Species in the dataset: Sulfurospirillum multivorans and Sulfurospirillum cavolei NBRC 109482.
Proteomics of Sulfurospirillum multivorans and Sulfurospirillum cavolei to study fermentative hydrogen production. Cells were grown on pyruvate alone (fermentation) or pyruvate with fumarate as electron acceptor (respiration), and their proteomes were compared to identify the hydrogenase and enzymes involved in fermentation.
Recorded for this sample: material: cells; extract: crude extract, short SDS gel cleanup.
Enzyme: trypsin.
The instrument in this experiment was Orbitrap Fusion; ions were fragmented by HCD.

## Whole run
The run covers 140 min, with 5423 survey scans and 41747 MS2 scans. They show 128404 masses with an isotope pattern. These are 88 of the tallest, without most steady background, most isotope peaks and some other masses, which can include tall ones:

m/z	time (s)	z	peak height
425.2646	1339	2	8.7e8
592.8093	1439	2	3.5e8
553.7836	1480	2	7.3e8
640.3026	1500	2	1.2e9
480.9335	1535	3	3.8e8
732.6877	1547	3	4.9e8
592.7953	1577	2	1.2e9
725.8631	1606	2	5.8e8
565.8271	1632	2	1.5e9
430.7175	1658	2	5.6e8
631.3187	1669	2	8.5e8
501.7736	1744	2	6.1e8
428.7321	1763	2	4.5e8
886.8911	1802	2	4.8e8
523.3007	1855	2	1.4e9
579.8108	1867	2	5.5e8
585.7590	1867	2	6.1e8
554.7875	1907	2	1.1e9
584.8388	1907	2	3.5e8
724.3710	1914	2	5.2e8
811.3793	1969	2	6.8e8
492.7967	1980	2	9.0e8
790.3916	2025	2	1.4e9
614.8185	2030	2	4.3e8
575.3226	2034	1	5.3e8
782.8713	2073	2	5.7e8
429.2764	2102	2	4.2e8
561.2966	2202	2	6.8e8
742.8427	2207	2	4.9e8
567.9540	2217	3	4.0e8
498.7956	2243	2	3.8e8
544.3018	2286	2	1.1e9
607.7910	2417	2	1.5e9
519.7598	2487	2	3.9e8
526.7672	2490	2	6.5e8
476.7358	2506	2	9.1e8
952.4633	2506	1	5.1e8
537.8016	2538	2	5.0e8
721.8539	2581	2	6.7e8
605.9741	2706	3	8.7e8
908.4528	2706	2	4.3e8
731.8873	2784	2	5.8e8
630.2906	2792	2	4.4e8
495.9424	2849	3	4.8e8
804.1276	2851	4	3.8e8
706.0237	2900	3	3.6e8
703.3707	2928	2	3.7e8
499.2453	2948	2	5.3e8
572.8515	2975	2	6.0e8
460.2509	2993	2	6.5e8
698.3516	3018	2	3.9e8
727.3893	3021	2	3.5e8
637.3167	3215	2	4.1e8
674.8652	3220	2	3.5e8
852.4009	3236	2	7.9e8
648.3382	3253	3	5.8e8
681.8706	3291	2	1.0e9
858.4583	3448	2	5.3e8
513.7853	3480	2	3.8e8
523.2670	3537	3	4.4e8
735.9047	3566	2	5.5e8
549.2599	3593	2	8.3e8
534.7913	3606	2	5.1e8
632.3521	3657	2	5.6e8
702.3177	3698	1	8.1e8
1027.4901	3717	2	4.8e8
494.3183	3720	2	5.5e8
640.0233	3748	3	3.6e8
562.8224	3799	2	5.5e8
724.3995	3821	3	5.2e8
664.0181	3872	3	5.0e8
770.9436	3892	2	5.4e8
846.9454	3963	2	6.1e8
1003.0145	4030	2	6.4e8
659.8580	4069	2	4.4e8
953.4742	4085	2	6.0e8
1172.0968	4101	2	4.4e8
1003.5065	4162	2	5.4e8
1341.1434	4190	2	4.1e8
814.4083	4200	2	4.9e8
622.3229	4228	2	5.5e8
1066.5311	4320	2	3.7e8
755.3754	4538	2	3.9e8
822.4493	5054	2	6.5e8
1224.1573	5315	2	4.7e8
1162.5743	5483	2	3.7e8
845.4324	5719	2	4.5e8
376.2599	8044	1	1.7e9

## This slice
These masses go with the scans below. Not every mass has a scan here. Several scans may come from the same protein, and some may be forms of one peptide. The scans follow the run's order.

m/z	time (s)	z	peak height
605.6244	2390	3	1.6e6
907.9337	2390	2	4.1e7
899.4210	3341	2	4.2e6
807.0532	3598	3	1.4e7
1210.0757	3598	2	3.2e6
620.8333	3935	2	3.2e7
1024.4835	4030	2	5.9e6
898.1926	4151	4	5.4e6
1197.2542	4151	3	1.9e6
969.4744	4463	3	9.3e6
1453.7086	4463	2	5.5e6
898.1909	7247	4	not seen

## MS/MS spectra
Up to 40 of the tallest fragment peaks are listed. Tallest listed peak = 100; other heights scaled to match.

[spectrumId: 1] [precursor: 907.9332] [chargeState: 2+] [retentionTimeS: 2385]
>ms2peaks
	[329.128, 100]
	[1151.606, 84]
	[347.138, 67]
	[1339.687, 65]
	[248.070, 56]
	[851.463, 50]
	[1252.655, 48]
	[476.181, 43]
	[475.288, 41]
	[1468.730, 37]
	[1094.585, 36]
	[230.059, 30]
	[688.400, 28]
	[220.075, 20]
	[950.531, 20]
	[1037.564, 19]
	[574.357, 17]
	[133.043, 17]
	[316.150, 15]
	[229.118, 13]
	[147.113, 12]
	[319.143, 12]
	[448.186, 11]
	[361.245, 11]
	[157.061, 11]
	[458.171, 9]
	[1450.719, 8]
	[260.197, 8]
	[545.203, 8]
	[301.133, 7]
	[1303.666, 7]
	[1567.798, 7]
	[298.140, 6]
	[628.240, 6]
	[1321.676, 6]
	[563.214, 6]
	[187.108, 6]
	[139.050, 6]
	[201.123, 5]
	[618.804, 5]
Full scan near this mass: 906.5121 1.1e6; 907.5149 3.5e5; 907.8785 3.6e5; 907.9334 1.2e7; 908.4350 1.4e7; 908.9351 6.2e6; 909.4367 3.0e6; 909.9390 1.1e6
Peak identities:
147.113 → y1
260.197 → y2
361.245 → y3
475.288 → y4
574.357 → y5
688.400 → y6
851.463 → y7
950.531 → y8
1037.564 → y9
1094.585 → y10
1151.606 → y11
1252.655 → y12
1339.687 → y13
1468.730 → y14
1567.798 → y15
248.070 → b2
347.138 → b3
476.181 → b4
563.214 → b5
1321.676 → y13-H2O
1450.719 → y14-H2O
230.059 → b2-H2O
329.128 → b3-H2O
458.171 → b4-H2O
545.203 → b5-H2O
133.043 → a1
220.075 → a2
319.143 → a3
448.186 → a4
187.108 → internal-SV
201.123 → internal-VE-CO
229.118 → internal-VE
298.140 → internal-SVE-H2O
316.150 → internal-SVE
Best hit: C[Carbamidomethyl]SVESTGGSVYNVNTIK
How sure: 0.99

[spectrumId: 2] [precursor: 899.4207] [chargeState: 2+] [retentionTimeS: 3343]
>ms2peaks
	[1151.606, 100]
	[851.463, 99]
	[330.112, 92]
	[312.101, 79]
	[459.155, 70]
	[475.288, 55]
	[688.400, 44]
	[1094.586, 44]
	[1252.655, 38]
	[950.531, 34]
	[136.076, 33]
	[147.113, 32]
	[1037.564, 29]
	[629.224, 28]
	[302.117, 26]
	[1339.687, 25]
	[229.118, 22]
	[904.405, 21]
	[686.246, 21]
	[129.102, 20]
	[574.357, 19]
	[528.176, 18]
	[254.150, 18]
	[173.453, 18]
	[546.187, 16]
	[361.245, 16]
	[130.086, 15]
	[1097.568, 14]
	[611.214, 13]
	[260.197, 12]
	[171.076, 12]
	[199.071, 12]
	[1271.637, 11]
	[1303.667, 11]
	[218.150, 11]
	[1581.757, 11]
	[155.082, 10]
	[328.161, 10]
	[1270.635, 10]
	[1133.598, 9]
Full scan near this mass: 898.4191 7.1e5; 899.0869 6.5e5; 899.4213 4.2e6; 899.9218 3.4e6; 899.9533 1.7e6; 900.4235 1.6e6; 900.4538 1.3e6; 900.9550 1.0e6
Compared with scan 1, this peptide measures about 17.03 Da lighter. Recurring here: that scan's y6, y7, y8, y9, y10, y11, y12 and y13. Shifted by that mass: that scan's b3 to 330.112, b4 to 459.155, b5 to 546.187.
Peak identities:
147.113 → y1
260.197 → y2
361.245 → y3
475.288 → y4
574.357 → y5
688.400 → y6
851.463 → y7
950.531 → y8
1037.564 → y9
1094.586 → y10
1151.606 → y11
1252.655 → y12
1339.687 → y13
330.112 → b3
459.155 → b4
546.187 → b5
129.102 → y1-H2O
130.086 → y1-NH3
1133.598 → y11-H2O
312.101 → b3-H2O
528.176 → b5-H2O
629.224 → b6-H2O
686.246 → b7-H2O
302.117 → a3
229.118 → internal-VE
328.161 → internal-NVN
136.076 → immonium Y
Best hit: C[Pyro-carbamidomethyl]SVESTGGSVYNVNTIK
How sure: 0.70

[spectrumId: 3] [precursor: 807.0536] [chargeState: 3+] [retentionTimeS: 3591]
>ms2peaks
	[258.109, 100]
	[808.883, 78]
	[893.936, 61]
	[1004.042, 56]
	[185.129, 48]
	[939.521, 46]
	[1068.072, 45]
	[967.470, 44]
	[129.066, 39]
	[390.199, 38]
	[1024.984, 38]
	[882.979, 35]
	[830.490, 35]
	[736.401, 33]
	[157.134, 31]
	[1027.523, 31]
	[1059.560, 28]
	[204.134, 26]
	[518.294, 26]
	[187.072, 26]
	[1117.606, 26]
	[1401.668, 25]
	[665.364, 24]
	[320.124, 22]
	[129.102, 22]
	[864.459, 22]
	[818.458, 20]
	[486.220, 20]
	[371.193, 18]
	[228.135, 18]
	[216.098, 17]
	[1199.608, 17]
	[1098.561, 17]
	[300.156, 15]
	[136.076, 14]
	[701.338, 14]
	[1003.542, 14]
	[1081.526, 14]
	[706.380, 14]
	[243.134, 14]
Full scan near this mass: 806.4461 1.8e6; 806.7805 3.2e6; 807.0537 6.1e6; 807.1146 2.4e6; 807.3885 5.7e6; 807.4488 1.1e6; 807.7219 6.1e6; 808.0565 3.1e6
Peak identities:
204.134 → y2
390.199 → y4
518.294 → y5
665.364 → y6
736.401 → y7
864.459 → y8
1027.523 → y9
1098.561 → y10
1199.608 → y11
1401.668 → y13
701.338 → y13 2+
808.883 → y15 2+
893.936 → y17 2+
967.470 → y18 2+
1024.984 → y19 2+
1081.526 → y20 2+
129.066 → b2
258.109 → b3
371.193 → b4
486.220 → b5
129.102 → y1-H2O
187.072 → internal-GE
216.098 → internal-SQ
243.134 → internal-EL
300.156 → internal-GEL
320.124 → internal-DFG
136.076 → immonium Y
Best hit: AGELDFGISQSDTAYQAFKGEGK
How sure: 0.99

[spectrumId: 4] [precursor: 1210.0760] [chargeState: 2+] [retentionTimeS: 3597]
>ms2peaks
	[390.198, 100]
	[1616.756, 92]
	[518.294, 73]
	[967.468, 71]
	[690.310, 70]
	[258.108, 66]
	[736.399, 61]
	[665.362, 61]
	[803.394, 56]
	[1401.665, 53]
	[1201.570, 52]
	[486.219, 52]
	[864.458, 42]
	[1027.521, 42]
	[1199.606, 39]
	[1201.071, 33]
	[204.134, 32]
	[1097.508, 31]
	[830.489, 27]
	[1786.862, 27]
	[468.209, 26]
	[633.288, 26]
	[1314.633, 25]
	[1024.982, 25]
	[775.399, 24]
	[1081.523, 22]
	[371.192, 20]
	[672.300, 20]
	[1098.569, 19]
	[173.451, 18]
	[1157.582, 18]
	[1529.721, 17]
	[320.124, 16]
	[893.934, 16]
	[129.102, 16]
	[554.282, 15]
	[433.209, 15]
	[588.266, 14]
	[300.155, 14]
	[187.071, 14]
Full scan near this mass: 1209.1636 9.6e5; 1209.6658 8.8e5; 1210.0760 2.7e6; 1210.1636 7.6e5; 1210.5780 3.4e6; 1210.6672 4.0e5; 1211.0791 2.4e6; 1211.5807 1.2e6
Same neutral mass as scan 3, at another charge and at about the same time. Recurring here: that scan's y8, y9, y11, y13, y17 2+, y18 2+, y19 2+ and y20 2+.
Peak identities:
204.134 → y2
390.198 → y4
518.294 → y5
665.362 → y6
736.399 → y7
864.458 → y8
1027.521 → y9
1199.606 → y11
1314.633 → y12
1401.665 → y13
1529.721 → y14
1616.756 → y15
1786.862 → y17
893.934 → y17 2+
967.468 → y18 2+
1024.982 → y19 2+
1081.523 → y20 2+
258.108 → b3
371.192 → b4
486.219 → b5
633.288 → b6
690.310 → b7
803.394 → b8
129.102 → y1-H2O
468.209 → b5-H2O
672.300 → b7-H2O
775.399 → a8
1201.071 → p-H2O 2+
1201.570 → p-NH3 2+
187.071 → internal-GE
300.155 → internal-GEL
320.124 → internal-DFG
433.209 → internal-LDFG
Best hit: AGELDFGISQSDTAYQAFKGEGK
How sure: 0.99

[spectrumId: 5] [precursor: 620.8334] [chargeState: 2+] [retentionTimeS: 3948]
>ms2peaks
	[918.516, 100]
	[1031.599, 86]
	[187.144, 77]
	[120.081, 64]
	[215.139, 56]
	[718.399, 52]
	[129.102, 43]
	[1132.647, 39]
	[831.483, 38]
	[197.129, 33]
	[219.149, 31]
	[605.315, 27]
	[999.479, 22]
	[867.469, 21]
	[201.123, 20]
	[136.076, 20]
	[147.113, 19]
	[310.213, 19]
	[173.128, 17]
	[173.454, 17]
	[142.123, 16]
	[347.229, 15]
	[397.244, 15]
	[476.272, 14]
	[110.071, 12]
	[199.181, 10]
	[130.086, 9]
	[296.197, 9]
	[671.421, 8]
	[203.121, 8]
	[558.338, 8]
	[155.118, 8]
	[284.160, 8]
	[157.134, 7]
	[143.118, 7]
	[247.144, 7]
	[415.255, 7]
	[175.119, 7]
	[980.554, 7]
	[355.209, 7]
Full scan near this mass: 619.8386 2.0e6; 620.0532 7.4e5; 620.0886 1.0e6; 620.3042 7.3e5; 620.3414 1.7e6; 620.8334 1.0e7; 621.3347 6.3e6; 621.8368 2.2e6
Peak identities:
147.113 → y1
215.139 → b2
129.102 → y1-H2O
130.086 → y1-NH3
197.129 → b2-H2O
310.213 → b3-H2O
187.144 → a2
120.081 → immonium F
Best hit: TILDNFDKFK
How sure: 0.40

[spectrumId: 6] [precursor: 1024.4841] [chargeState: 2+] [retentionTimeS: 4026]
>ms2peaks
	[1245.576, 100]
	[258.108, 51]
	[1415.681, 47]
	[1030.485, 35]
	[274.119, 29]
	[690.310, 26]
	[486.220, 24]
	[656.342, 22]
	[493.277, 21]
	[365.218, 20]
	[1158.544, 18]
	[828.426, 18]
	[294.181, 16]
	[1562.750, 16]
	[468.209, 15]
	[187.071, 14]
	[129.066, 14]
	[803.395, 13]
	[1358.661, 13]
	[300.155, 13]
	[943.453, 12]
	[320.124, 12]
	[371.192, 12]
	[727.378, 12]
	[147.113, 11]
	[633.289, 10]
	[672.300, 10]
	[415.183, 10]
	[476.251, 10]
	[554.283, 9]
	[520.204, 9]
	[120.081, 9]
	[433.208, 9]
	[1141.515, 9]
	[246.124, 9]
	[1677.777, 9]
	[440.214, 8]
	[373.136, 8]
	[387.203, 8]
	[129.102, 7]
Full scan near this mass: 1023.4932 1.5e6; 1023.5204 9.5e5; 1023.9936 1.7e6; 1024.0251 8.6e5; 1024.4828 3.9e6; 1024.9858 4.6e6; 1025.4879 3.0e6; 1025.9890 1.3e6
Against scan 4, this peptide measures about 371.18 Da lighter. Shared peaks include that scan's b3, b4, b5, b6, b7 and b8. Moved by the same mass: scan 4's y5 to 147.113 (y1 here), y6 to 294.181 (y2 here), y7 to 365.218 (y3 here), y8 to 493.277 (y4 here), y9 to 656.342 (y5 here).
Peak identities:
147.113 → y1
294.181 → y2
365.218 → y3
493.277 → y4
656.342 → y5
727.378 → y6
828.426 → y7
943.453 → y8
1030.485 → y9
1158.544 → y10
1245.576 → y11
1358.661 → y12
1415.681 → y13
1562.750 → y14
1677.777 → y15
129.066 → b2
258.108 → b3
371.192 → b4
486.220 → b5
633.289 → b6
690.310 → b7
803.395 → b8
129.102 → y1-H2O
476.251 → y4-NH3
1141.515 → y10-NH3
468.209 → b5-H2O
672.300 → b7-H2O
187.071 → internal-GE
300.155 → internal-GEL
320.124 → internal-DFG
415.183 → internal-GELD
433.208 → internal-LDFG
120.081 → immonium F
Best hit: AGELDFGISQSDTAYQAFK
How sure: 0.99

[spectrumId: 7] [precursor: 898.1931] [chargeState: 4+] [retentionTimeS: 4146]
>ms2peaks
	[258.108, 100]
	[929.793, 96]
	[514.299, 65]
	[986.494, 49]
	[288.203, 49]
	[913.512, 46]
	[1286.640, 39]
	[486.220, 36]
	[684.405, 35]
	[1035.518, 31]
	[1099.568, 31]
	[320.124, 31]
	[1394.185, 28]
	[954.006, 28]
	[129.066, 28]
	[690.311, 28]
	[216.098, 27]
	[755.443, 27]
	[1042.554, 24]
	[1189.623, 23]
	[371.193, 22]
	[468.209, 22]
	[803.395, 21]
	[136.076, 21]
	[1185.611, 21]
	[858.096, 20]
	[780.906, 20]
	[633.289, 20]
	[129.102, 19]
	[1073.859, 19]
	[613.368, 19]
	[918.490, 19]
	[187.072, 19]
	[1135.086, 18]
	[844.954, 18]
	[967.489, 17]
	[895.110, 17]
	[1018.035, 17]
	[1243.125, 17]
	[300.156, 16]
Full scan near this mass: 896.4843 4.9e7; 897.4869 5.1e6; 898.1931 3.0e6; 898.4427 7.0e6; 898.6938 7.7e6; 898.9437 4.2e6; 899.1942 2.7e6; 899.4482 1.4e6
Compared with scan 3, the neutral mass is about 1170.60 Da heavier. Recurring here: scan 3's b2, b3, b4 and b5. Moved by the same mass, divided by the ion's charge: that scan's y13 2+ to 1286.640 (y24 2+ here), y15 2+ to 1394.185 (y26 2+ here).
Peak identities:
288.203 → y2
514.299 → y4
613.368 → y5
684.405 → y6
755.443 → y7
913.512 → y9
1042.554 → y10
1189.623 → y11
780.906 → y15 2+
844.954 → y16 2+
918.490 → y17 2+
954.006 → y18 2+
1018.035 → y19 2+
1099.568 → y20 2+
1135.086 → y21 2+
1185.611 → y22 2+
1243.125 → y23 2+
1286.640 → y24 2+
858.096 → y24 3+
1394.185 → y26 2+
929.793 → y26 3+
967.489 → y27 3+
986.494 → y28 3+
1035.518 → y29 3+
1073.859 → y30 3+
129.066 → b2
258.108 → b3
371.193 → b4
486.220 → b5
633.289 → b6
690.311 → b7
803.395 → b8
468.209 → b5-H2O
187.072 → internal-GE
216.098 → internal-SQ
300.156 → internal-GEL
320.124 → internal-DFG
136.076 → immonium Y
Best hit: AGELDFGISQSDTAYQAFKGEGKFEGTAAVPELR
How sure: 0.99

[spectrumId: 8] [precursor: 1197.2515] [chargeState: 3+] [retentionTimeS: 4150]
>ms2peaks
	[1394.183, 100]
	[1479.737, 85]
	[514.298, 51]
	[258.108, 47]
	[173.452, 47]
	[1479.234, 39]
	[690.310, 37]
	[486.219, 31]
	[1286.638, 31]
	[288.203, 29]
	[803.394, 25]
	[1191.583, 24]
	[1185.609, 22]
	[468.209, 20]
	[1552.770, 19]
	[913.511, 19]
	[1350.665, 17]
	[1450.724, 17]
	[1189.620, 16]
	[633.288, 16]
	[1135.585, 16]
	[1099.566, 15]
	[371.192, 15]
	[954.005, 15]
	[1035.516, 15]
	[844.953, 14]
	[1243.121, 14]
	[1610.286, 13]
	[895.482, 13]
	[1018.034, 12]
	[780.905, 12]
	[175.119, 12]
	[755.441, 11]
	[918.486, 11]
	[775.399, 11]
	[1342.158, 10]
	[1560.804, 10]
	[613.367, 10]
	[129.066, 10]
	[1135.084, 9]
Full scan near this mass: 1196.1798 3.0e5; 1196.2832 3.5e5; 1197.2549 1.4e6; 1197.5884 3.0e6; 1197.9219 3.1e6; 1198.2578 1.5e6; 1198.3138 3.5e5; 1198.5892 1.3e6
Same neutral mass as scan 7, in a different charge state and at about the same time. Shared peaks include scan 7's y18 2+, y19 2+, y20 2+, y21 2+, y22 2+, y23 2+, y24 2+ and y26 2+.
Peak identities:
175.119 → y1
288.203 → y2
514.298 → y4
613.367 → y5
755.441 → y7
913.511 → y9
1189.620 → y11
1560.804 → y15
780.905 → y15 2+
844.953 → y16 2+
918.486 → y17 2+
954.005 → y18 2+
1018.034 → y19 2+
1099.566 → y20 2+
1135.084 → y21 2+
1185.609 → y22 2+
1243.121 → y23 2+
1286.638 → y24 2+
1350.665 → y25 2+
1394.183 → y26 2+
1450.724 → y27 2+
1479.234 → y28 2+
1552.770 → y29 2+
1610.286 → y30 2+
129.066 → b2
258.108 → b3
371.192 → b4
486.219 → b5
633.288 → b6
690.310 → b7
803.394 → b8
1342.158 → y25-NH3 2+
468.209 → b5-H2O
775.399 → a8
1191.583 → p-NH3 3+
1135.585 → y21 2+ M+1
1479.737 → y28 2+ M+1
Best hit: AGELDFGISQSDTAYQAFKGEGKFEGTAAVPELR
How sure: 0.99

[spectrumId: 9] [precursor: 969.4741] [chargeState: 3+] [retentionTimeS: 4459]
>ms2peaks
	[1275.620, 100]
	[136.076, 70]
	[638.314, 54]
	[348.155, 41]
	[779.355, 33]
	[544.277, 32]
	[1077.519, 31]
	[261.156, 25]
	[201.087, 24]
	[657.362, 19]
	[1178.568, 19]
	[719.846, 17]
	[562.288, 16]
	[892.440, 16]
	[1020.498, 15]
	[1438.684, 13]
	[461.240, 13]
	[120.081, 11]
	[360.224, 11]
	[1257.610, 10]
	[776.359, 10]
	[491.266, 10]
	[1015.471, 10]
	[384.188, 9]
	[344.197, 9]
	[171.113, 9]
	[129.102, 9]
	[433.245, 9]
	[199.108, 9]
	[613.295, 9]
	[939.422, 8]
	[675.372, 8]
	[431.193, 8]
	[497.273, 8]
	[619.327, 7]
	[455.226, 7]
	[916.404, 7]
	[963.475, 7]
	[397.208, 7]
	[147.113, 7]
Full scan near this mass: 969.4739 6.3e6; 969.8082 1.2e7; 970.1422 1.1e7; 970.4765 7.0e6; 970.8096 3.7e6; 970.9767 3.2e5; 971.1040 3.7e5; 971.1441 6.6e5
Peak identities:
147.113 → y1
261.156 → y2
360.224 → y3
491.266 → y4
619.327 → y5
779.355 → y6
892.440 → y7
963.475 → y8
1020.498 → y9
1077.519 → y10
1178.568 → y11
1275.620 → y12
638.314 → y12 2+
1438.684 → y13
719.846 → y13 2+
201.087 → b2
348.155 → b3
461.240 → b4
562.288 → b5
675.372 → b6
129.102 → y1-H2O
1257.610 → y12-H2O
544.277 → b5-H2O
657.362 → b6-H2O
433.245 → a4
171.113 → internal-IG
199.108 → internal-PT
384.188 → internal-PTGGA
497.273 → internal-PTGGAI
120.081 → immonium F
136.076 → immonium Y
Best hit: AEFITIGTGGVTGTYYPTGGAIC[Carbamidomethyl]QMVNK
How sure: 0.99

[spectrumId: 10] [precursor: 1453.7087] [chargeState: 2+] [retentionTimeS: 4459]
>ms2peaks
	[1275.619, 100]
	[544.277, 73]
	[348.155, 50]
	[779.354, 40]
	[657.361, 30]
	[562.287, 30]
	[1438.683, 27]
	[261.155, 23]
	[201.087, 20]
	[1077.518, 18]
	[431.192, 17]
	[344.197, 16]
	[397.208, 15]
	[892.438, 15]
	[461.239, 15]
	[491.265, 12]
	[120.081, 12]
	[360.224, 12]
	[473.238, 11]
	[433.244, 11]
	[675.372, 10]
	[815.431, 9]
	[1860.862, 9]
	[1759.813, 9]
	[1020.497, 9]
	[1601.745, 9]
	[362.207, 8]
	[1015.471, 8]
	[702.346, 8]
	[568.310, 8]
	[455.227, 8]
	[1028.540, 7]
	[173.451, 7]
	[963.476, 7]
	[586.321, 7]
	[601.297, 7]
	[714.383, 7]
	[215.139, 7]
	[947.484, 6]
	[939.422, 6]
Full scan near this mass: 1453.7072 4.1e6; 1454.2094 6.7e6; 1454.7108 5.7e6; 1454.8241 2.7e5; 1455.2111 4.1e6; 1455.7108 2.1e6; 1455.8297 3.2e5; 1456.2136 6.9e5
The same neutral mass as scan 9, in a different charge state and at about the same time. The peaks in common include scan 9's y4, y6, y7, y8, y9, y10, y12 and y13.
Peak identities:
261.155 → y2
360.224 → y3
491.265 → y4
779.354 → y6
892.438 → y7
963.476 → y8
1020.497 → y9
1077.518 → y10
1275.619 → y12
1438.683 → y13
1601.745 → y14
1759.813 → y16
1860.862 → y17
201.087 → b2
348.155 → b3
461.239 → b4
562.287 → b5
675.372 → b6
947.484 → b10
544.277 → b5-H2O
657.361 → b6-H2O
714.383 → b7-H2O
815.431 → b8-H2O
1028.540 → b11-H2O
433.244 → a4
215.139 → internal-IT
344.197 → internal-FIT-H2O
362.207 → internal-FIT
120.081 → immonium F
Best hit: AEFITIGTGGVTGTYYPTGGAIC[Carbamidomethyl]QMVNK
How sure: 0.99

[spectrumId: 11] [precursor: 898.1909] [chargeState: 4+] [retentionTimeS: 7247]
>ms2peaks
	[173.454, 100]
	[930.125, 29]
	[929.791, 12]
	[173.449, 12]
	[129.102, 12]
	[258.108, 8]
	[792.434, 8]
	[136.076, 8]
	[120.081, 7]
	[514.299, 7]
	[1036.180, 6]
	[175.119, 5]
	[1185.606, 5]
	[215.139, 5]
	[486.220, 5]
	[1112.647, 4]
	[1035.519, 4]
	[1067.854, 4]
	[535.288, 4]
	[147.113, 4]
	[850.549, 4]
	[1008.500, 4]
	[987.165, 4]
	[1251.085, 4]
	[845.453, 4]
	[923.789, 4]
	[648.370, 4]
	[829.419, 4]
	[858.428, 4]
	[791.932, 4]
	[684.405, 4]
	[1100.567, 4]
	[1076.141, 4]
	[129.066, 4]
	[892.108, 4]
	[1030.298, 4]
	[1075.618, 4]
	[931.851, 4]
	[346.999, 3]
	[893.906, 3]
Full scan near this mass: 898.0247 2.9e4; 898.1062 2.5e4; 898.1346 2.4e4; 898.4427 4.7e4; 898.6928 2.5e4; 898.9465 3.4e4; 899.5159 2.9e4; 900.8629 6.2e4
The same neutral mass as scan 8, at another charge, but 52 min later. Shared peaks include scan 8's b2, b3, b5, y1, y4 and y22 2+.
Peak identities:
175.119 → y1
514.299 → y4
684.405 → y6
1185.606 → y22 2+
929.791 → y26 3+
1035.519 → y29 3+
129.066 → b2
258.108 → b3
486.220 → b5
120.081 → immonium F
136.076 → immonium Y
930.125 → y26 3+ M+1
Best hit: AGELDFGISQSDTAYQAFKGEGKFEGTAAVPELR
How sure: 0.60

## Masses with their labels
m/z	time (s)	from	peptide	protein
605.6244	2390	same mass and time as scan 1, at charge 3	C[Carbamidomethyl]SVESTGGSVYNVNTIK	TRAP transporter solute receptor, TAXI family (A0AA86DX76)
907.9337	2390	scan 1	C[Carbamidomethyl]SVESTGGSVYNVNTIK	TRAP transporter solute receptor, TAXI family (A0AA86DX76)
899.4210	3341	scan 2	C[Pyro-carbamidomethyl]SVESTGGSVYNVNTIK (uncertain)	TRAP transporter solute receptor, TAXI family (A0AA86DX76), if the peptide is right
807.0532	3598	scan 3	AGELDFGISQSDTAYQAFKGEGK	TRAP transporter solute receptor, TAXI family (A0AA86DX76)
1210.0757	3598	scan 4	AGELDFGISQSDTAYQAFKGEGK	TRAP transporter solute receptor, TAXI family (A0AA86DX76)
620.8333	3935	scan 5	TILDNFDKFK (only a guess)	a variant or close relative of TRAP transporter solute receptor, TAXI family (A0AA86DX76), if the peptide is right
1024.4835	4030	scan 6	AGELDFGISQSDTAYQAFK	TRAP transporter solute receptor, TAXI family (A0AA86DX76)
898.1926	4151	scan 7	AGELDFGISQSDTAYQAFKGEGKFEGTAAVPELR	TRAP transporter solute receptor, TAXI family (A0AA86DX76)
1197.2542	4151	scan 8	AGELDFGISQSDTAYQAFKGEGKFEGTAAVPELR	TRAP transporter solute receptor, TAXI family (A0AA86DX76)
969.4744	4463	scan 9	AEFITIGTGGVTGTYYPTGGAIC[Carbamidomethyl]QMVNK	TRAP transporter solute receptor, TAXI family (A0AA86DX76)
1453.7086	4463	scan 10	AEFITIGTGGVTGTYYPTGGAIC[Carbamidomethyl]QMVNK	TRAP transporter solute receptor, TAXI family (A0AA86DX76)
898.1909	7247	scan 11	AGELDFGISQSDTAYQAFKGEGKFEGTAAVPELR (uncertain)	TRAP transporter solute receptor, TAXI family (A0AA86DX76), if the peptide is right

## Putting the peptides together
- Scans 1, 3, 4, 6, 7, 8, 9 and 10: 5 peptides of TRAP transporter solute receptor, TAXI family (SMUL_0406, A0AA86DX76). These scans cover residues 21-48 and 57-107 of its 317 residues. Scans 2, 5 and 11 may belong here too.